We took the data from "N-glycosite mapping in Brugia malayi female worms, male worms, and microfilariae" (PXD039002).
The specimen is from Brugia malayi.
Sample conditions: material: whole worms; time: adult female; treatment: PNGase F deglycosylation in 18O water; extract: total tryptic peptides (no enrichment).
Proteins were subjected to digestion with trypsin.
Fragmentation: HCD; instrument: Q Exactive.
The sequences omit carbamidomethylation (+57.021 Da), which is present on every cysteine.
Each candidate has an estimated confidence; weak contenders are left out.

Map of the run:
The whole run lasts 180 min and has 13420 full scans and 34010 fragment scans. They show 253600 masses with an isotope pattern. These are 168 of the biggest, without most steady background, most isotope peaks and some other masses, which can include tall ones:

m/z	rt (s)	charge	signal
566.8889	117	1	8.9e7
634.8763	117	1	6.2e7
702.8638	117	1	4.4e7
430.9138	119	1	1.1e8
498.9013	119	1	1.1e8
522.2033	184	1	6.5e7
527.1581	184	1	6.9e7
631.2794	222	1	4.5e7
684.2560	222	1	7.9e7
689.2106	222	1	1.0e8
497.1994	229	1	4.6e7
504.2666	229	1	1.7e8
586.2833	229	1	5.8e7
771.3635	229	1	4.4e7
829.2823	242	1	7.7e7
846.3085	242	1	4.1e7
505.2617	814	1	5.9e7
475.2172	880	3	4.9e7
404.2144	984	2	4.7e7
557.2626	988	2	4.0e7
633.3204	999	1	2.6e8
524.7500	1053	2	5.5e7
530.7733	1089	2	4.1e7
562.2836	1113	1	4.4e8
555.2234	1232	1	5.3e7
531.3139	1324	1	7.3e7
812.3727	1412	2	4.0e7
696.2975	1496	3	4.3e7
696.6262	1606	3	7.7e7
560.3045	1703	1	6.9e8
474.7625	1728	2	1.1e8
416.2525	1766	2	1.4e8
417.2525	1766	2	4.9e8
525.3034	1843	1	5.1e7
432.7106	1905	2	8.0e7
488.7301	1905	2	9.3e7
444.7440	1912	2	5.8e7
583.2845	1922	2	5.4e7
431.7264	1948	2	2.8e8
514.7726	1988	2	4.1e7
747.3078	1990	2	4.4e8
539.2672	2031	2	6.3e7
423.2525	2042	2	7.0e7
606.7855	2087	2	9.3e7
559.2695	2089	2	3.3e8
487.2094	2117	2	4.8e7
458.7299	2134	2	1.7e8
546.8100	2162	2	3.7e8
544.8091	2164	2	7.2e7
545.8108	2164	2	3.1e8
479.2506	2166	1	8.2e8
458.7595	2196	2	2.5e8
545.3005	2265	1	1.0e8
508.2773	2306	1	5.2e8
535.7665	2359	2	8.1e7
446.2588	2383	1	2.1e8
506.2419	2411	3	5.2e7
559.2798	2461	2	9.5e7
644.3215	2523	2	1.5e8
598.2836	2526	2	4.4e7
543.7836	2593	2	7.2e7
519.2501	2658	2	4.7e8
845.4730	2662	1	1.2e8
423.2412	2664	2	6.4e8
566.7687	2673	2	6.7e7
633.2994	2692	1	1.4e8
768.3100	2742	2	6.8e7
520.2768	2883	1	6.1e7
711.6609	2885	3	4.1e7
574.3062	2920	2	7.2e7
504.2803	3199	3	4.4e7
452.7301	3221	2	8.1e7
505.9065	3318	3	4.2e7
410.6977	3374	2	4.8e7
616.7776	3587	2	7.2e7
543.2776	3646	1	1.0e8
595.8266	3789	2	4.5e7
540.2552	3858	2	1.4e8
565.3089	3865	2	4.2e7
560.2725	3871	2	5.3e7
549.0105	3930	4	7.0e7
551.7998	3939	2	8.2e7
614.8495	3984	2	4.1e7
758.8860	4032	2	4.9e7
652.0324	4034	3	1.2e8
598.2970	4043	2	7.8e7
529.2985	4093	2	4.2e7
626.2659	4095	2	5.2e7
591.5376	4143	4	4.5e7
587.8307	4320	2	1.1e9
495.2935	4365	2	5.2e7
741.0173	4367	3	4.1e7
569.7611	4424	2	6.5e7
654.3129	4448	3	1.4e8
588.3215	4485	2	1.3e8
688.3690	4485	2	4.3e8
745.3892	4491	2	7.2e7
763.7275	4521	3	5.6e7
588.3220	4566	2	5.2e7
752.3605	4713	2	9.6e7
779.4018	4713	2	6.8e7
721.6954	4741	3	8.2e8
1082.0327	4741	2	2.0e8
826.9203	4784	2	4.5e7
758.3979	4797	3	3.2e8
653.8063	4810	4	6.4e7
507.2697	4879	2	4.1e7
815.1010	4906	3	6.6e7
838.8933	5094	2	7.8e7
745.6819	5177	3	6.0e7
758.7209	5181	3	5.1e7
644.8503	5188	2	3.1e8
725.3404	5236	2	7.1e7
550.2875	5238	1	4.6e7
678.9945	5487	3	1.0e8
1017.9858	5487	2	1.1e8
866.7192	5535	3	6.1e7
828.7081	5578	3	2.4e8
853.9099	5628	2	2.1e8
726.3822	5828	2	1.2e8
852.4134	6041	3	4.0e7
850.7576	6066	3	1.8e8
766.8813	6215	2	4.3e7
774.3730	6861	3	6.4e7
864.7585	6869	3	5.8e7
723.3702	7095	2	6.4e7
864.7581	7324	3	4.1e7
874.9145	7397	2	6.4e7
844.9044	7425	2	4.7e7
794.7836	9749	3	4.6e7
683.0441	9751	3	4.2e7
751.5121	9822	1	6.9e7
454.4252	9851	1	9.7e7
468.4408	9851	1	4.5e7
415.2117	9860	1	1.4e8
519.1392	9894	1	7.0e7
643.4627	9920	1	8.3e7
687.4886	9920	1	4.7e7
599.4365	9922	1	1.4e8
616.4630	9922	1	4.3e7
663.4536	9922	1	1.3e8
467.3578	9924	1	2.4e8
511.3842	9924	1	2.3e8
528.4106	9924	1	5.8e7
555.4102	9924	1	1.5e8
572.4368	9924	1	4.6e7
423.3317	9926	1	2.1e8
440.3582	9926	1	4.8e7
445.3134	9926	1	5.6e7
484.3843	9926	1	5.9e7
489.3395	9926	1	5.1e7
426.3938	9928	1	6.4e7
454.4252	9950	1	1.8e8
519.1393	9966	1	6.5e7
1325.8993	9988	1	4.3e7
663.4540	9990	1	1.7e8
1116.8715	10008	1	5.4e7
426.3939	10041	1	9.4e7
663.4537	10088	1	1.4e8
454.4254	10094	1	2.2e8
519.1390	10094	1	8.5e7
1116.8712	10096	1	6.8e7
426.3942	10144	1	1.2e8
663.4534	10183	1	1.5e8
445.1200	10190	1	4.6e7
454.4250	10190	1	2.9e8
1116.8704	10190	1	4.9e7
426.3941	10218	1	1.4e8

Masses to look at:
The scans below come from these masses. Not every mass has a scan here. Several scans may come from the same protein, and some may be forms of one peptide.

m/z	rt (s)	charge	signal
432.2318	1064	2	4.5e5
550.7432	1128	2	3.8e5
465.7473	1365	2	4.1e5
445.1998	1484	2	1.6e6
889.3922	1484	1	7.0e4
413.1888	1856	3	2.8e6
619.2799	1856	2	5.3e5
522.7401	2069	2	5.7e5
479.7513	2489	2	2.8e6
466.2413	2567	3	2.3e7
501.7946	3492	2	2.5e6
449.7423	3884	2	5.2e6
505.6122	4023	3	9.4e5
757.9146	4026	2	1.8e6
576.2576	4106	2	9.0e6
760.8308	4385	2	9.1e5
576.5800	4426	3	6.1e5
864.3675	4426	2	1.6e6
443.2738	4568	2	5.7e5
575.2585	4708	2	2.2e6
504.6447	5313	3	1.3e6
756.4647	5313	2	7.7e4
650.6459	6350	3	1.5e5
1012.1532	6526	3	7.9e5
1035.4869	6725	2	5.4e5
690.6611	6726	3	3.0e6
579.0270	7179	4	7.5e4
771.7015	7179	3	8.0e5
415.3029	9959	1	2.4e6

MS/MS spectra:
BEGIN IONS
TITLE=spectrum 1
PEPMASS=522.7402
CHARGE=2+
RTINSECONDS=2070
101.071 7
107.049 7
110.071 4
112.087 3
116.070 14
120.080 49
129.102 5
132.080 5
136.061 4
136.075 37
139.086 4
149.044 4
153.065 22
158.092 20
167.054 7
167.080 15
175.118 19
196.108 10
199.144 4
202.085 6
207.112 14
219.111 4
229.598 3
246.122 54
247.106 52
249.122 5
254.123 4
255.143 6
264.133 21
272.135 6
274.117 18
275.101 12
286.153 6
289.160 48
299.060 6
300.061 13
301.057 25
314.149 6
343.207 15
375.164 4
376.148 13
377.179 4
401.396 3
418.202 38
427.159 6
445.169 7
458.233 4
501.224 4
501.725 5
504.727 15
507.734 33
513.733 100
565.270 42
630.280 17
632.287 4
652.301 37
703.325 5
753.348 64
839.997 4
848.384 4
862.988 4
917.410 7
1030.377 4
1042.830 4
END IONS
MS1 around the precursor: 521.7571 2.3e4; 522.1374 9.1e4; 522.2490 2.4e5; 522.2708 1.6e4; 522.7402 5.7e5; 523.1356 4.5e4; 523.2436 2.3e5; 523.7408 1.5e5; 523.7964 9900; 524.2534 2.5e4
Peptide: QYTSFEGGR
Certainty: 0.99
Other possibilities: -
Protein: Bm4088 (Bm4088, A0A0H5S167)
Marked peaks: y1 (175.118); y3 (289.160); y4 (418.202); y5 (565.270); y6 (652.301); y7 (753.348); y7++ (377.179); y1-NH3 (158.092); y3-NH3 (272.135); b2-H2O (274.117); b2-NH3 (275.101); b3-H2O (375.164); b3-NH3 (376.148); a1 (101.071); a2 (264.133); prec-H2O++ (513.733); immonium R-NH3 (112.087); immonium F (120.080); immonium Y (136.075)

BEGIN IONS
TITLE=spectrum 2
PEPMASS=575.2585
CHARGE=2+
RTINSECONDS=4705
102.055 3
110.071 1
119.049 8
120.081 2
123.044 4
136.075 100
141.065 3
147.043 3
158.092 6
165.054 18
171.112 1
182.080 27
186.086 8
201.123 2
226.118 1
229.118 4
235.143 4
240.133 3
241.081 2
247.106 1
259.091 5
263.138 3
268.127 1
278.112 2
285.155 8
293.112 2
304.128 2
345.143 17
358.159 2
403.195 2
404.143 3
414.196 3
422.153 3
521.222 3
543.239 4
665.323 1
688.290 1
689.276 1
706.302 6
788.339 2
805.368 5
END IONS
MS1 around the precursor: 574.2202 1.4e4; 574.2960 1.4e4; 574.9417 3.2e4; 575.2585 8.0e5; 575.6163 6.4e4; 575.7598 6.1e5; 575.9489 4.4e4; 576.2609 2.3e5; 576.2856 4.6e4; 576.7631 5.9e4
Peptide: NAVEEYVYY
Certainty: 0.99
Other possibilities: -
Protein: BMA-HSP-110 (bma-hsp-110, A0A0K0IYH1)
Marked peaks: y1 (182.080); y2 (345.143); b2 (186.086); b3 (285.155); b4 (414.196); b5 (543.239); b6 (706.302); b7 (805.368); b3-NH3 (268.127); b6-H2O (688.290); b6-NH3 (689.276); b7-NH3 (788.339); a2 (158.092); internal-AV (171.112); internal-VE-CO (201.123); internal-VE (229.118); internal-YV-CO (235.143); internal-EE-H2O (241.081); internal-EE (259.091); internal-YV (263.138); internal-EY (293.112); internal-VEE (358.159); internal-EEY-H2O (404.143); internal-EEY (422.153); internal-VEEY (521.222); immonium E (102.055); immonium Y (136.075)

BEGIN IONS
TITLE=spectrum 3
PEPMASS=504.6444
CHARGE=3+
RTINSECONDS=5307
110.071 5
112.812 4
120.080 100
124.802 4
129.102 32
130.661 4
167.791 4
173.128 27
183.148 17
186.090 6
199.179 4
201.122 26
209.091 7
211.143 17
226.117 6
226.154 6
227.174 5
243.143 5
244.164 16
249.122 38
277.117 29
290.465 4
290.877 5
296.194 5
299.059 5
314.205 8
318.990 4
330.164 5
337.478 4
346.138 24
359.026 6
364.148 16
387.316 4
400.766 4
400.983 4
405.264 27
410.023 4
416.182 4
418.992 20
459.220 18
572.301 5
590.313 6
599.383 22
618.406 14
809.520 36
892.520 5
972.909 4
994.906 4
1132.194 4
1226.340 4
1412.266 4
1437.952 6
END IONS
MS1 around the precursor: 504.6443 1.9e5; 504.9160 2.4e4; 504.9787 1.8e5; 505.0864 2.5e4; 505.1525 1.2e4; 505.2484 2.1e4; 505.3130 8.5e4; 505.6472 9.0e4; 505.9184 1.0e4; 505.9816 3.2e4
Peptide: FESIILPILNKPK
Certainty: 0.99
Other possibilities: -
Protein: BMA-HSP-110 (bma-hsp-110, A0A0K0IYH1)
Marked peaks: y2 (244.164); y5 (599.383); y7 (809.520); y7++ (405.264); y11++ (618.406); b2 (277.117); b3 (364.148); b5 (590.313); y1-H2O (129.102); y2-H2O (226.154); b3-H2O (346.138); b4-H2O (459.220); b5-H2O (572.301); a2 (249.122); internal-SI-CO (173.128); internal-LP-CO (183.148); internal-II-CO (199.179); internal-SI (201.122); internal-LP (211.143); internal-II (227.174); internal-NK (243.143); internal-SII-H2O (296.194); internal-SII (314.205); internal-ESI (330.164); immonium F (120.080)

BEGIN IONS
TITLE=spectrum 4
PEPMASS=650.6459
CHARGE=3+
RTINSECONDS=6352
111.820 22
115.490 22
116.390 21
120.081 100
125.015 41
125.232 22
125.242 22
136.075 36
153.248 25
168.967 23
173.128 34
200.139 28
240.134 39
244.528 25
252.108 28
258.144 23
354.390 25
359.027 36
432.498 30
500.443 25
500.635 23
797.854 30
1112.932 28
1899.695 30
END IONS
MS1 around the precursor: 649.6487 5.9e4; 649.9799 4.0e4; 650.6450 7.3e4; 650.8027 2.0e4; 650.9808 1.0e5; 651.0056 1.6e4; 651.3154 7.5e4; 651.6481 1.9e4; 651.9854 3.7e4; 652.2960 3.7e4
Peptide: no confident match

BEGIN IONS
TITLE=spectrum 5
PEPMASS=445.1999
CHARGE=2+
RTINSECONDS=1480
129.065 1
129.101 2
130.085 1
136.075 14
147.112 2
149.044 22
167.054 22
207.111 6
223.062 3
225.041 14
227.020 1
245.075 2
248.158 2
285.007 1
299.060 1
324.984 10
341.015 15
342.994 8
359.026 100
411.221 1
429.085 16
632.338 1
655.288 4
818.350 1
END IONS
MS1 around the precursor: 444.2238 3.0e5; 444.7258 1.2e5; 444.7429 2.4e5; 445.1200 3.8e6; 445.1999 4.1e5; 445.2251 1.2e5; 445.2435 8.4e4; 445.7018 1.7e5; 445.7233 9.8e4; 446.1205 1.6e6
Peptide: AYDEYTK
Certainty: 0.90
Other possibilities: -
Protein: BMA-HSP-110 (bma-hsp-110, A0A0K0IYH1)
Marked peaks: y1 (147.112); y2 (248.158); y3 (411.221); y5 (655.288); y6 (818.350); y1-H2O (129.101); y1-NH3 (130.085); a2 (207.111); immonium Y (136.075)

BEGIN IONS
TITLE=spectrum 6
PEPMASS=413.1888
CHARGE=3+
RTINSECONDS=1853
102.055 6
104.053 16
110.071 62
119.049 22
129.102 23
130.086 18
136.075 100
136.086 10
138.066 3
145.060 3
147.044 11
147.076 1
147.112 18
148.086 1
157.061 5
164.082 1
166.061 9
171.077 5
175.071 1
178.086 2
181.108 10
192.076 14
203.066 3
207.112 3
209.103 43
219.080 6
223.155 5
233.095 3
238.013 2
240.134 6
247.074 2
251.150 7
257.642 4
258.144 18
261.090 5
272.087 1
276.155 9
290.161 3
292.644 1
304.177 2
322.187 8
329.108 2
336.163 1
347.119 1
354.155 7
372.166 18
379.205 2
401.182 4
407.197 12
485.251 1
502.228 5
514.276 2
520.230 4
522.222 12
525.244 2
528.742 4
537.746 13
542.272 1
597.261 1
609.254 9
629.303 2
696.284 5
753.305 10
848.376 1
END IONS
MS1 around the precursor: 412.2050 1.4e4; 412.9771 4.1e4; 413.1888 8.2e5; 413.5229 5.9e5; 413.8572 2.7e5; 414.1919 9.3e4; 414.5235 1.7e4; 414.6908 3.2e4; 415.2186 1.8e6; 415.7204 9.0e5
Peptide: YAHLGSSDMEK
Certainty: 0.99
Other possibilities: -
Protein: BMA-HSP-110 (bma-hsp-110, A0A0K0IYH1)
Marked peaks: y1 (147.112); y2 (276.155); y3 (407.197); y4 (522.222); y5 (609.254); y6 (696.284); y7 (753.305); y9++ (502.228); y10++ (537.746); b3 (372.166); b4 (485.251); b5 (542.272); b6 (629.303); y1-H2O (129.102); y1-NH3 (130.086); y2-H2O (258.144); y8-H2O (848.376); y10-H2O++ (528.742); b3-H2O (354.155); a2 (207.112); a5 (514.276); internal-GS (145.060); internal-SS-CO (147.076); internal-SS-H2O (157.061); internal-SS (175.071); internal-AH-CO (181.108); internal-SD (203.066); internal-AH (209.103); internal-DM-CO (219.080); internal-HL-CO (223.155); internal-ME-CO (233.095); internal-DM (247.074); internal-HL (251.150); internal-ME (261.090); internal-AHL (322.187); internal-GSSD (347.119); internal-AHLG (379.205); immonium E (102.055); immonium M (104.053); immonium H (110.071); immonium Y (136.075)

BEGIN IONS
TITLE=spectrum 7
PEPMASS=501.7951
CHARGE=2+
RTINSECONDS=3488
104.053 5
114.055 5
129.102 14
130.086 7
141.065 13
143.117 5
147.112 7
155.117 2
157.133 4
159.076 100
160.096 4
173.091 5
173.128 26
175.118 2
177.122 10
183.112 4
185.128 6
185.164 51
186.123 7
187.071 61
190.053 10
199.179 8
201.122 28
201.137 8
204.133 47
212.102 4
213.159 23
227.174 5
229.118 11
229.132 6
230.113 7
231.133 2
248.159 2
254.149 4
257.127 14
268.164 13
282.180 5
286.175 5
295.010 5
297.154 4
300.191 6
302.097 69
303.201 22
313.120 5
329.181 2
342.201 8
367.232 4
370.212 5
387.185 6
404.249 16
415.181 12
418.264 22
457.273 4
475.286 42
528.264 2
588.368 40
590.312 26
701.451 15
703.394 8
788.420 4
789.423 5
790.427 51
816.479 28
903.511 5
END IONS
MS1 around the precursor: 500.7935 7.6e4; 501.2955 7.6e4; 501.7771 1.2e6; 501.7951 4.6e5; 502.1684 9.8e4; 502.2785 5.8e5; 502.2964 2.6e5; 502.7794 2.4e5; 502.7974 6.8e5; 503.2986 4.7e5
Peptide: VISAVEEKK
Certainty: 0.75
Other possibilities: -
Protein: BMA-HSP-110 (bma-hsp-110, A0A0K0IYH1), if the peptide is right
Marked peaks: y1 (147.112); y3 (404.249); y6 (703.394); y7 (790.427); y8 (903.511); b2 (213.159); b3 (300.191); y1-H2O (129.102); y1-NH3 (130.086); b3-H2O (282.180); a2 (185.164)
Probably mixed in: DADLIATVGK, charge 2, m/z 501.78; its peaks: b2 (187.071); y2 (204.133); b3 (302.097); y3 (303.201); b4 (415.181); y5 (475.286); b5 (528.264); y6 (588.368); y7 (701.451); y8 (816.479)

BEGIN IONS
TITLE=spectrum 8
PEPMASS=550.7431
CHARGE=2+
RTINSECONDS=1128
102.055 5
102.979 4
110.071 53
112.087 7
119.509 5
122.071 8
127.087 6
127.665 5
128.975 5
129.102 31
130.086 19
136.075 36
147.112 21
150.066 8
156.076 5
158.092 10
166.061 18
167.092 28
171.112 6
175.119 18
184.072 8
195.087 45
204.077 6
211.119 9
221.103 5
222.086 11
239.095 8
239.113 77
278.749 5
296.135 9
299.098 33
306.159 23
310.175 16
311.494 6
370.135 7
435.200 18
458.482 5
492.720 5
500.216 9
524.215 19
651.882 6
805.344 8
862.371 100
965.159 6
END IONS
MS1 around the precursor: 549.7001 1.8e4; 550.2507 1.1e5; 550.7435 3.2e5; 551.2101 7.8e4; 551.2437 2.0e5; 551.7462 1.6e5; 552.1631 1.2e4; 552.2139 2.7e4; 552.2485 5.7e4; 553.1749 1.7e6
Peptide: THGGPTDEMR
Certainty: 0.99
Other possibilities: -
Protein: Superoxide dismutase [Cu-Zn] (Bm13727, A0A0H5S192)
Marked peaks: y1 (175.119); y2 (306.159); y3 (435.200); y7 (805.344); y8 (862.371); y9++ (500.216); b2 (239.113); b3 (296.135); y1-NH3 (158.092); b2-H2O (221.103); a2 (211.119); internal-HG-CO (167.092); internal-HG (195.087); immonium E (102.055); immonium H (110.071); immonium R-NH3 (112.087)

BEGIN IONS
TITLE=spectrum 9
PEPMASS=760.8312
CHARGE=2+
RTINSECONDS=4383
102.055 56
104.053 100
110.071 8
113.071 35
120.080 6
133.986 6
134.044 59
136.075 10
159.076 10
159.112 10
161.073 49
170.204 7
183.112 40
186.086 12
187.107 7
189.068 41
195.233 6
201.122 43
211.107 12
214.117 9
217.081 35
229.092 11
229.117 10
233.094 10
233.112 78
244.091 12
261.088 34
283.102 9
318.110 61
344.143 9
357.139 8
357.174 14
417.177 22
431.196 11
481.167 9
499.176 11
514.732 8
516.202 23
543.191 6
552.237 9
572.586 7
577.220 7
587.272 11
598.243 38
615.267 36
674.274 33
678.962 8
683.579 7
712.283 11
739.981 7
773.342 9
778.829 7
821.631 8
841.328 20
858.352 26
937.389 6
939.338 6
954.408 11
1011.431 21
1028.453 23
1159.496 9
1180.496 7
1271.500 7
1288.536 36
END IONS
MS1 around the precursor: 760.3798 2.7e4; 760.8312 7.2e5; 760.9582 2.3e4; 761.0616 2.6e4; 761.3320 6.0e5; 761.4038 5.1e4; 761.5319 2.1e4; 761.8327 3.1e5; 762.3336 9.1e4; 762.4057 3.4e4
Peptide: TDANNVNELGMEVD
Certainty: 0.99
Other possibilities: -
Protein: BMA-HSP-110 (bma-hsp-110, A0A0K0IYH1)
Marked peaks: y1 (134.044); y2 (233.112); b2 (217.081); b5 (516.202); b6 (615.267); b8 (858.352); b10 (1028.453); b11 (1159.496); b12 (1288.536); y3-H2O (344.143); b5-NH3 (499.176); b6-NH3 (598.243); b7-NH3 (712.283); b8-NH3 (841.328); b9-NH3 (954.408); b10-NH3 (1011.431); b12-NH3 (1271.500); a6 (587.272); internal-GM-CO (161.073); internal-AN (186.086); internal-GM (189.068); internal-EV-CO (201.122); internal-EV-H2O (211.107); internal-NV (214.117); internal-NN (229.092); internal-EV (229.117); internal-ME-CO (233.094); internal-NE (244.091); internal-ME (261.088); internal-GME (318.110); internal-NEL (357.174); internal-GMEV (417.177); internal-ELGM (431.196); immonium E (102.055); immonium M (104.053)

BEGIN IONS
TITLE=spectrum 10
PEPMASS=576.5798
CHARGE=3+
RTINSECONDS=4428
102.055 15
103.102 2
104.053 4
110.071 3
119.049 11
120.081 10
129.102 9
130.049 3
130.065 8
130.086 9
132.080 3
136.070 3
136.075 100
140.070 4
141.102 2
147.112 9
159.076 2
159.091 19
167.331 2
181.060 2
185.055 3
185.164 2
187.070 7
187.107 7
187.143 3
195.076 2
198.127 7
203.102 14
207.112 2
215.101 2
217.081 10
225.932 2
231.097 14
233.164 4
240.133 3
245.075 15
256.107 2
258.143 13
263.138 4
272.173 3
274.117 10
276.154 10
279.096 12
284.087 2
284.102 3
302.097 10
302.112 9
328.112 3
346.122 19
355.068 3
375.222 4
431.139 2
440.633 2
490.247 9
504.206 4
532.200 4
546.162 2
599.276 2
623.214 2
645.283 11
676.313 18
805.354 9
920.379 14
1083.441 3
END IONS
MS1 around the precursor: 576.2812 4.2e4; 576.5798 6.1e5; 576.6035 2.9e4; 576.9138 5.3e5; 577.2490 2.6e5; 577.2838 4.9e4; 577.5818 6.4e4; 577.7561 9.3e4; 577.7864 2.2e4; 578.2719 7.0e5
Peptide: TEDWLYDEGEDVEK
Certainty: 0.99
Other possibilities: -
Protein: BMA-HSP-110 (bma-hsp-110, A0A0K0IYH1)
Marked peaks: y1 (147.112); y2 (276.154); y3 (375.222); y4 (490.247); y6 (676.313); y7 (805.354); y8 (920.379); y9 (1083.441); b2 (231.097); b3 (346.122); b4 (532.200); b5 (645.283); y1-H2O (129.102); y1-NH3 (130.086); y2-H2O (258.143); b3-H2O (328.112); a2 (203.102); a4 (504.206); internal-EG-CO (159.076); internal-EG (187.070); internal-DV-CO (187.107); internal-DV (215.101); internal-ED-CO (217.081); internal-ED (245.075); internal-DW-CO (274.117); internal-YD (279.096); internal-DEG-H2O (284.087); internal-DEG (302.097); internal-DW (302.112); internal-DEGE (431.139); immonium E (102.055); immonium Y (136.075); immonium W (159.091)

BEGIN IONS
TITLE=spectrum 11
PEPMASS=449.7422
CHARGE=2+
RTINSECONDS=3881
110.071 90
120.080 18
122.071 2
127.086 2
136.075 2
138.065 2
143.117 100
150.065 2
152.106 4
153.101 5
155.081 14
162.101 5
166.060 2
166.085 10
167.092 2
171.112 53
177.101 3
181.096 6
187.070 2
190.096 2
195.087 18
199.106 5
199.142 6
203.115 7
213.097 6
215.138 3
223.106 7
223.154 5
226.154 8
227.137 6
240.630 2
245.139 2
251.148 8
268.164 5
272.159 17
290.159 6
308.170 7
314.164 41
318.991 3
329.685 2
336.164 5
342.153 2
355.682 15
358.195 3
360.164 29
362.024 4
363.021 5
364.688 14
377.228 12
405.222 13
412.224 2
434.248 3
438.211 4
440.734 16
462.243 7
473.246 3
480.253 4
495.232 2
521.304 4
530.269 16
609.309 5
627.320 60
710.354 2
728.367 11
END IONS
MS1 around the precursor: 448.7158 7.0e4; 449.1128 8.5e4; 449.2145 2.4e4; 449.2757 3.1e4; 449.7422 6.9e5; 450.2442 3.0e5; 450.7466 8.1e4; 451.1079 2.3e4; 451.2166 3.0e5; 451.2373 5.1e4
Peptide: GLTPGLHGF
Certainty: 0.99
Other possibilities: -
Protein: Superoxide dismutase [Cu-Zn] (Bm13727, A0A0H5S192)
Marked peaks: y1 (166.085); y2 (223.106); y3 (360.164); y4 (473.246); y5 (530.269); y6 (627.320); y6++ (314.164); y7 (728.367); y7++ (364.688); b2 (171.112); b3 (272.159); y3-H2O (342.153); y7-H2O (710.354); y7-H2O++ (355.682); y8-H2O++ (412.224); b2-H2O (153.101); b6-H2O (521.304); b7-H2O++ (329.685); b8-H2O++ (358.195); a2 (143.117); prec-H2O++ (440.734); internal-PG-CO (127.086); internal-PG (155.081); internal-HG-CO (167.092); internal-TP-H2O (181.096); internal-HG (195.087); internal-TP (199.106); internal-LT (215.138); internal-LH-CO (223.154); internal-LH (251.148); internal-PGL (268.164); internal-GLH (308.170); internal-PGLH (405.222); internal-PGLHG (462.243); immonium H (110.071); immonium F (120.080)

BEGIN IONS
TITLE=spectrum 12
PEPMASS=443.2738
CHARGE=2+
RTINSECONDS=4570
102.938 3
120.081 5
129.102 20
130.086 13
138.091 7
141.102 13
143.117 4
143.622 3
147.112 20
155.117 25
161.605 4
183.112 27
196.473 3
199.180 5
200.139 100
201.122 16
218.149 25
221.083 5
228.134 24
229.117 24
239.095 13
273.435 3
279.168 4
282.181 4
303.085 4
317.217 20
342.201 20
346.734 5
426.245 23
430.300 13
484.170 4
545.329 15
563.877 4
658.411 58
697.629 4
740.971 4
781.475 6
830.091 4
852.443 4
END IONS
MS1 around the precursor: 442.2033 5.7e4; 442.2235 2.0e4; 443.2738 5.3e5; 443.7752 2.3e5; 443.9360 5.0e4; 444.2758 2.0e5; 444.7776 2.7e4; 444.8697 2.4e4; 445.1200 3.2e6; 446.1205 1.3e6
Peptide: NLLDIVAK
Certainty: 0.99
Other possibilities: -
Protein: Bm5434 (Bm5434, A0A0H5SIG3)
Marked peaks: y1 (147.112); y2 (218.149); y3 (317.217); y4 (430.300); y5 (545.329); y6 (658.411); b2 (228.134); y1-H2O (129.102); y1-NH3 (130.086); y2-NH3 (201.122); a2 (200.139); internal-LD (229.117); internal-LLD (342.201)

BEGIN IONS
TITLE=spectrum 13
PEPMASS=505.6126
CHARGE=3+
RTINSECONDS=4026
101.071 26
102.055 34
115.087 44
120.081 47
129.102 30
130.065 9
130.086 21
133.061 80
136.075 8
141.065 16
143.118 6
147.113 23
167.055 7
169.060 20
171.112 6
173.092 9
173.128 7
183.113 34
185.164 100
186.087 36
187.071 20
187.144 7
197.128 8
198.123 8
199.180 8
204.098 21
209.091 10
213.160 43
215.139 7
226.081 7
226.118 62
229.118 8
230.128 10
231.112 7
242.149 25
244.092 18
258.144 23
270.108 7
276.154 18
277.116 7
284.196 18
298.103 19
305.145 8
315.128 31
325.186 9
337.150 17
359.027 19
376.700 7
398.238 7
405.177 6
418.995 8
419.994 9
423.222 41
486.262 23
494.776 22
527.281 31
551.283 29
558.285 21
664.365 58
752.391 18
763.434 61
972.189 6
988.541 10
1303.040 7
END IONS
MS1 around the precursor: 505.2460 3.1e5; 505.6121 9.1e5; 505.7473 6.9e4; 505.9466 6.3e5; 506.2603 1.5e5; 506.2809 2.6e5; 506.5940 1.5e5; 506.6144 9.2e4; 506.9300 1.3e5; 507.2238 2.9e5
Peptide: IVANEPQVIQFEK
Certainty: 0.99
Other possibilities: -
Protein: BMA-HSP-110 (bma-hsp-110, A0A0K0IYH1)
Marked peaks: y1 (147.113); y2 (276.154); y3 (423.222); y4 (551.283); y5 (664.365); y6 (763.434); y8 (988.541); y8++ (494.776); b2 (213.160); b3 (284.196); b4 (398.238); b5 (527.281); b7 (752.391); y1-H2O (129.102); y1-NH3 (130.086); y2-H2O (258.144); y8-NH3++ (486.262); a2 (185.164); internal-VA-CO (143.118); internal-VA (171.112); internal-AN (186.087); internal-PQ-CO (198.123); internal-NE-H2O (226.081); internal-PQ (226.118); internal-IQ (242.149); internal-NE (244.092); internal-FE (277.116); internal-ANE (315.128); internal-PQV (325.186); internal-QFE (405.177); immonium Q (101.071); immonium E (102.055); immonium F (120.081)

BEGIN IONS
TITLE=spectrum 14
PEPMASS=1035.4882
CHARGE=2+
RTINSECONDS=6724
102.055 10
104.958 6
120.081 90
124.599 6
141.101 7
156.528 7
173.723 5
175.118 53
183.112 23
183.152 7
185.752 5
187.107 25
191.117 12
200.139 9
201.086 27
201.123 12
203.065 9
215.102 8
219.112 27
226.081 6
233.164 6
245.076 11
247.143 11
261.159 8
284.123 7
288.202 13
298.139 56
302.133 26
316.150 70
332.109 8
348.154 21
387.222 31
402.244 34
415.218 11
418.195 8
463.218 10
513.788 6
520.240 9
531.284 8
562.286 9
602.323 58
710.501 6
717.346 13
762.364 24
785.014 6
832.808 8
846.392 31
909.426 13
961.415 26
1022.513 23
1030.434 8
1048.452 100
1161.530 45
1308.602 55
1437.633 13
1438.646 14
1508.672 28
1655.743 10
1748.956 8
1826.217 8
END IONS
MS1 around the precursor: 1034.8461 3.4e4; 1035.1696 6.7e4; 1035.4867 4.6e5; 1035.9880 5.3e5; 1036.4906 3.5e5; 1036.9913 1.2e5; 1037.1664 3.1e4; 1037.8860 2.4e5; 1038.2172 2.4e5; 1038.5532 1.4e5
Peptide: LSDVFAEFISDEDAENLR
Certainty: 0.99
Other possibilities: -
Protein: BMA-HSP-110 (bma-hsp-110, A0A0K0IYH1)
Marked peaks: y1 (175.118); y2 (288.202); y3 (402.244); y4 (531.284); y5 (602.323); y6 (717.346); y7 (846.392); y8 (961.415); y9 (1048.452); y10 (1161.530); y11 (1308.602); y12 (1437.633); y13 (1508.672); y14 (1655.743); b2 (201.123); b3 (316.150); b4 (415.218); b5 (562.286); b7 (762.364); b8 (909.426); b9 (1022.513); y9-H2O (1030.434); b2-H2O (183.112); b3-H2O (298.139); a4 (387.222); internal-DV-CO (187.107); internal-FA-CO (191.117); internal-AE (201.086); internal-SD (203.065); internal-DV (215.102); internal-FA (219.112); internal-FI-CO (233.164); internal-DE (245.076); internal-VF (247.143); internal-FI (261.159); internal-SDV-H2O (284.123); internal-SDV (302.133); internal-SDE (332.109); internal-FAE (348.154); internal-FISD (463.218); immonium E (102.055); immonium F (120.081); y12 isotope (1438.646)

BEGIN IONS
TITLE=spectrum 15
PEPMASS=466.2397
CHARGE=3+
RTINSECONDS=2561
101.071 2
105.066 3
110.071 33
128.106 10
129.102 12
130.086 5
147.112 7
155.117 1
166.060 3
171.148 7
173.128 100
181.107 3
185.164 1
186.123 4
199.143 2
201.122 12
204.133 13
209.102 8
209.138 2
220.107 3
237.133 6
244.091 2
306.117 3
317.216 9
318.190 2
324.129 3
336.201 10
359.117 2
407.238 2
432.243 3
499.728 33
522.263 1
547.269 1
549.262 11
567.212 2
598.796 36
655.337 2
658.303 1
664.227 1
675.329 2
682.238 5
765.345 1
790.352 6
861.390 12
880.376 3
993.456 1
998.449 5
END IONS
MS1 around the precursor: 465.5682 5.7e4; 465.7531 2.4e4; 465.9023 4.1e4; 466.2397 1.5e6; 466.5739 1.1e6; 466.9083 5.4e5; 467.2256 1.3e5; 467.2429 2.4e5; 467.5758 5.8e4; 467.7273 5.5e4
Peptide: SIVVHADQDDLGK
Certainty: 0.99
Other possibilities: -
Protein: Superoxide dismutase [Cu-Zn] (Bm13727, A0A0H5S192)
Marked peaks: y1 (147.112); y2 (204.133); y3 (317.216); y4 (432.243); y5 (547.269); y6 (675.329); y7 (790.352); y8 (861.390); y9 (998.449); y9++ (499.728); y10++ (549.262); y11++ (598.796); y12++ (655.337); b2 (201.122); y1-H2O (129.102); y1-NH3 (130.086); y2-H2O (186.123); y6-NH3 (658.303); a2 (173.128); internal-VV-CO (171.148); internal-HA-CO (181.107); internal-VV (199.143); internal-HA (209.102); internal-VH-CO (209.138); internal-VH (237.133); internal-DQ (244.091); internal-HAD (324.129); internal-VVH (336.201); internal-DQD (359.117); internal-VVHA (407.238); immonium Q (101.071); immonium H (110.071)

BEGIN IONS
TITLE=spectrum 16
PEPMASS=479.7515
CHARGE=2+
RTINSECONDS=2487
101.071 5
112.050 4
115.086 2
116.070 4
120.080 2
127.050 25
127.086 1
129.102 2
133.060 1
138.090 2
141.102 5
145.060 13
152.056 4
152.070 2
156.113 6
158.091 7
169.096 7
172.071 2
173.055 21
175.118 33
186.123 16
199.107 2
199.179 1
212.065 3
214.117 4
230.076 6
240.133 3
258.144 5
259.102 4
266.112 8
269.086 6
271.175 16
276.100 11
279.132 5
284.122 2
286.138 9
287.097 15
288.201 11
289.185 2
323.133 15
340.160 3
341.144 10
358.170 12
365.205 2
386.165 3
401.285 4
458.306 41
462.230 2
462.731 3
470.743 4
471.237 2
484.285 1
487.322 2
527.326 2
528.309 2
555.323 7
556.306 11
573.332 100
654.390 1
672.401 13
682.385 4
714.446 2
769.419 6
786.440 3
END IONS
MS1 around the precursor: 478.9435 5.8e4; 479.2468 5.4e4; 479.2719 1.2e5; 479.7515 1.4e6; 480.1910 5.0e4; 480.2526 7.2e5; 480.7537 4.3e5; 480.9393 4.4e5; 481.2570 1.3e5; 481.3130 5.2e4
Peptide: GDNVN[Deamidated]GIIR
Certainty: 0.99
Other possibilities: -
Protein: Superoxide dismutase [Cu-Zn] (Bm13727, A0A0H5S192)
Marked peaks: y1 (175.118); y2 (288.201); y3 (401.285); y4 (458.306); y5 (573.332); y6 (672.401); y7 (786.440); b2 (173.055); b3 (287.097); b4 (386.165); y1-NH3 (158.091); y2-NH3 (271.175); y5-NH3 (556.306); y7-NH3 (769.419); b3-H2O (269.086); a2 (145.060); a3 (259.102); a4 (358.170); prec-H2O++ (470.743); prec-NH3++ (471.237); internal-NV-CO (186.123); internal-NV (214.117); internal-DN (230.076); internal-N[Deamidated]GI (286.138)

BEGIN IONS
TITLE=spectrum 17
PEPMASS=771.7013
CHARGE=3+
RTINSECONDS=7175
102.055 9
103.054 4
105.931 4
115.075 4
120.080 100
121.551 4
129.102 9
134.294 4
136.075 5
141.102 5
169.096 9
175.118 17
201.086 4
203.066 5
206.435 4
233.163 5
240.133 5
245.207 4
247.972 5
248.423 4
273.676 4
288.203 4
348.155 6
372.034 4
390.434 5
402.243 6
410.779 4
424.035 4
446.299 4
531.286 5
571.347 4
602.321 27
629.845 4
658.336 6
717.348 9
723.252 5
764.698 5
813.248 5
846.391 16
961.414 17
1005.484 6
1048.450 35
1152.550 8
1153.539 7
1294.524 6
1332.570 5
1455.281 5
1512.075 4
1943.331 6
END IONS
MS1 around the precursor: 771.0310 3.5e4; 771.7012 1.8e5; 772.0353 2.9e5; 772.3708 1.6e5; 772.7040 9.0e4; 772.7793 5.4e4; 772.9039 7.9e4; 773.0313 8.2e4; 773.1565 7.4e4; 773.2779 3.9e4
Relative to scan 14, this peptide measures about 243.12 Da heavier. Recurring here: that scan's y2, y3, y4, y5, y6, y7, y8 and y9. Shifted by that mass: that scan's b4 to 658.336 (b6 here), b7 to 1005.484 (b9 here), b8 to 1152.550 (b10 here).
Peptide: DKLSDVFAEFISDEDAENLR
Certainty: 0.99
Other possibilities: -
Protein: BMA-HSP-110 (bma-hsp-110, A0A0K0IYH1)
Marked peaks: y1 (175.118); y2 (288.203); y3 (402.243); y4 (531.286); y5 (602.321); y6 (717.348); y7 (846.391); y8 (961.414); y9 (1048.450); b6 (658.336); b9 (1005.484); b10 (1152.550); internal-AE (201.086); internal-SD (203.066); internal-FAE (348.155); immonium E (102.055); immonium F (120.080)

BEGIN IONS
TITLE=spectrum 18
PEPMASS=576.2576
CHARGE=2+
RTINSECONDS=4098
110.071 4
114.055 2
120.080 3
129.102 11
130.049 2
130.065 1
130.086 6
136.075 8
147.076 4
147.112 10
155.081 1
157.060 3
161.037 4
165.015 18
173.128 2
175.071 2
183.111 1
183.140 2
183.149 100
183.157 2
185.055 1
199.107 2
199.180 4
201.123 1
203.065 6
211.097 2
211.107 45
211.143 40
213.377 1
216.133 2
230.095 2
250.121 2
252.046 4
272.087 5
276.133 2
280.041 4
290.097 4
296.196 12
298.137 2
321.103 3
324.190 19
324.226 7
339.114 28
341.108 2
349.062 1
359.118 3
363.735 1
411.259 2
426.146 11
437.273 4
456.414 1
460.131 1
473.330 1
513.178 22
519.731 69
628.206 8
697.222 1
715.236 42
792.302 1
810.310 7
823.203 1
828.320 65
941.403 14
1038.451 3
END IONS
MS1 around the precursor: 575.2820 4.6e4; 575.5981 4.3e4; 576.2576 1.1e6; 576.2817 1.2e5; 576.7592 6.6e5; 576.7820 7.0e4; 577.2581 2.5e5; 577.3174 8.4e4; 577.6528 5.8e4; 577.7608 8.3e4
Peptide: no confident match

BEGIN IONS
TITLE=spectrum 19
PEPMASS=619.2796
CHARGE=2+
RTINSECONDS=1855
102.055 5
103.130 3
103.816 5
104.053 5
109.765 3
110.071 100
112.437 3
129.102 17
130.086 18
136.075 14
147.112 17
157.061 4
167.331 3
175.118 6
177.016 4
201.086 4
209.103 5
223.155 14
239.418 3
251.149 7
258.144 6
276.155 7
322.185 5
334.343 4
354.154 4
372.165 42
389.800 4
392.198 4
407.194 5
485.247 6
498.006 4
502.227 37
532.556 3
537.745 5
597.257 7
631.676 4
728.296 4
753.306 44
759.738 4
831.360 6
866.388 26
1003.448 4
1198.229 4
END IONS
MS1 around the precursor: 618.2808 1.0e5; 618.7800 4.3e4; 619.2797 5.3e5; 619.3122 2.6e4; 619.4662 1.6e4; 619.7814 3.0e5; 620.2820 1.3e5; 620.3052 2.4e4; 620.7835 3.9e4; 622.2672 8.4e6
Same neutral mass as scan 6, at another charge and at about the same time. The peaks in common include scan 6's b3, b4, y1, y2, y3, y7, y9++ and y10++.
Peptide: YAHLGSSDMEK
Certainty: 0.99
Other possibilities: -
Protein: BMA-HSP-110 (bma-hsp-110, A0A0K0IYH1)
Marked peaks: y1 (147.112); y2 (276.155); y3 (407.194); y7 (753.306); y8 (866.388); y9 (1003.448); y9++ (502.227); y10++ (537.745); b3 (372.165); b4 (485.247); b8 (831.360); y1-H2O (129.102); y1-NH3 (130.086); y2-H2O (258.144); b3-H2O (354.154); internal-AH (209.103); internal-HL-CO (223.155); internal-HL (251.149); internal-AHL (322.185); immonium E (102.055); immonium M (104.053); immonium H (110.071); immonium Y (136.075)

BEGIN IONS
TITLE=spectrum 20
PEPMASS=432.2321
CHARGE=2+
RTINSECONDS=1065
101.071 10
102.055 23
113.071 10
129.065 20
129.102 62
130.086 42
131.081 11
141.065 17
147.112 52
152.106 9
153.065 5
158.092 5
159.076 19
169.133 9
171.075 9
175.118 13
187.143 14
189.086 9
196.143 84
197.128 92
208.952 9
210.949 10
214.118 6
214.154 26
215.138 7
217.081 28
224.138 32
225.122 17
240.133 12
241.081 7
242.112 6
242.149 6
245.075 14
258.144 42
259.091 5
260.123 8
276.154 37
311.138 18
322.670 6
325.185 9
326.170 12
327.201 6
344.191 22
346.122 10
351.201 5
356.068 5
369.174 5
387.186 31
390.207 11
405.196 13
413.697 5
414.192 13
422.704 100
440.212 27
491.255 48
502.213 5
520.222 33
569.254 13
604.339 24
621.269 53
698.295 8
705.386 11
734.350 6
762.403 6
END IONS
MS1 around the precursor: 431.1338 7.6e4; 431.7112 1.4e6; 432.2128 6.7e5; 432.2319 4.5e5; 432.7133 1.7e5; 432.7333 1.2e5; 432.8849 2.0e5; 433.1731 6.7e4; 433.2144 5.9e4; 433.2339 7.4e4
Peptide: TGTLTTNR
Certainty: 0.99
Other possibilities: -
Protein: Calcium-transporting ATPase (Bma-mca-3, A0A912GVM8)
Marked peaks: y1 (175.118); y3 (390.207); y4 (491.255); y5 (604.339); y6 (705.386); y7 (762.403); b2 (159.076); b3 (260.123); y1-NH3 (158.092); y6-H2O++ (344.191); b2-H2O (141.065); b3-H2O (242.112); a2 (131.081)

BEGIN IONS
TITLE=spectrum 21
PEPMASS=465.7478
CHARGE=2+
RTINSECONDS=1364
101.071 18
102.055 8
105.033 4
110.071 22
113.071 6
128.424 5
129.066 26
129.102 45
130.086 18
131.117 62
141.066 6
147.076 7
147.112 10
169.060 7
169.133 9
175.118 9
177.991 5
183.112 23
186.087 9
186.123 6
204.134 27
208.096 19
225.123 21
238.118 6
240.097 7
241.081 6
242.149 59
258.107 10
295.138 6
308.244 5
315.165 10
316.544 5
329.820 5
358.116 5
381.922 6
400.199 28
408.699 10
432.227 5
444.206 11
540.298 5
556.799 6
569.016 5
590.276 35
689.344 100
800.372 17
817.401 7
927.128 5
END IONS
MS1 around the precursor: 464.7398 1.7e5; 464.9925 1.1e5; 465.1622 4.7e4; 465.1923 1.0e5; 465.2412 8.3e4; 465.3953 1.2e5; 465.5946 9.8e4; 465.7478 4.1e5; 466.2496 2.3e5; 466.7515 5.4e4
Peptide: LQVEQEGK
Certainty: 0.99
Other possibilities: -
Protein: Calcium-transporting ATPase (Bma-mca-3, A0A912GVM8)
Marked peaks: y1 (147.112); y2 (204.134); y5 (590.276); y6 (689.344); y7 (817.401); b2 (242.149); y1-H2O (129.102); y1-NH3 (130.086); y2-H2O (186.123); y3-H2O (315.165); y4-NH3 (444.206); y7-NH3 (800.372); y7-H2O++ (400.199); b2-NH3 (225.123); internal-EQ-H2O (240.097); internal-EQ (258.107); immonium Q (101.071); immonium E (102.055)

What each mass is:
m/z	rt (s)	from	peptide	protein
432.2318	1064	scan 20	TGTLTTNR	Bma-mca-3
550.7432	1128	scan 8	THGGPTDEMR	Superoxide dismutase [Cu-Zn] (A0A0H5S192)
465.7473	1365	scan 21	LQVEQEGK	Bma-mca-3
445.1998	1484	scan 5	AYDEYTK	bma-hsp-110
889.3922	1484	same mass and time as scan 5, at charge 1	AYDEYTK	bma-hsp-110
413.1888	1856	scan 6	YAHLGSSDMEK	bma-hsp-110
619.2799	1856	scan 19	YAHLGSSDMEK	bma-hsp-110
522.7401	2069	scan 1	QYTSFEGGR	Bm4088 (A0A0H5S167)
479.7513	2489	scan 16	GDNVN[Deamidated]GIIR	Superoxide dismutase [Cu-Zn] (A0A0H5S192)
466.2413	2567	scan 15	SIVVHADQDDLGK	Superoxide dismutase [Cu-Zn] (A0A0H5S192)
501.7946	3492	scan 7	VISAVEEKK (uncertain)	bma-hsp-110, if the peptide is right
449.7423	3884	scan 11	GLTPGLHGF	Superoxide dismutase [Cu-Zn] (A0A0H5S192)
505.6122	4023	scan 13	IVANEPQVIQFEK	bma-hsp-110
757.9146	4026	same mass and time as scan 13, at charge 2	IVANEPQVIQFEK	bma-hsp-110
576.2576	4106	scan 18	unknown	-
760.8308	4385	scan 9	TDANNVNELGMEVD	bma-hsp-110
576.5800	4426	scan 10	TEDWLYDEGEDVEK	bma-hsp-110
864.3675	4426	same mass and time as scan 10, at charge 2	TEDWLYDEGEDVEK	bma-hsp-110
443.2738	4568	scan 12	NLLDIVAK	Bm5434 (A0A0H5SIG3)
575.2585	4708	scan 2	NAVEEYVYY	bma-hsp-110
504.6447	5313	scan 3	FESIILPILNKPK	bma-hsp-110
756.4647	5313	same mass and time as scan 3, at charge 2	FESIILPILNKPK	bma-hsp-110
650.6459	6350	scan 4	unknown	-
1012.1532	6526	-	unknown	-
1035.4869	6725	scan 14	LSDVFAEFISDEDAENLR	bma-hsp-110
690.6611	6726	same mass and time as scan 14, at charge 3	LSDVFAEFISDEDAENLR	bma-hsp-110
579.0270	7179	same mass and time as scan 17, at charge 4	DKLSDVFAEFISDEDAENLR	bma-hsp-110
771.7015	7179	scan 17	DKLSDVFAEFISDEDAENLR	bma-hsp-110
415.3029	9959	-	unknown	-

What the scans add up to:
- Scans 2, 3, 5, 6, 9, 10, 13, 14, 17 and 19: 9 peptides of BMA-HSP-110 (bma-hsp-110, A0A0K0IYH1). These scans cover residues 575-587, 604-612, 615-634, 640-653, 697-703, 708-718, 760-772 and 804-817 of its 817 residues. Scan 7 may belong here too.
- Scans 8, 11, 15 and 16: 4 peptides of Superoxide dismutase [Cu-Zn] (Bm13727, A0A0H5S192). These scans cover residues 11-19, 37-45, 70-79 and 116-128 of its 158 residues.
- Scans 20 and 21: 2 peptides of Calcium-transporting ATPase (Bma-mca-3, A0A912GVM8). These scans cover residues 438-445 and 1147-1154 of its 1174 residues.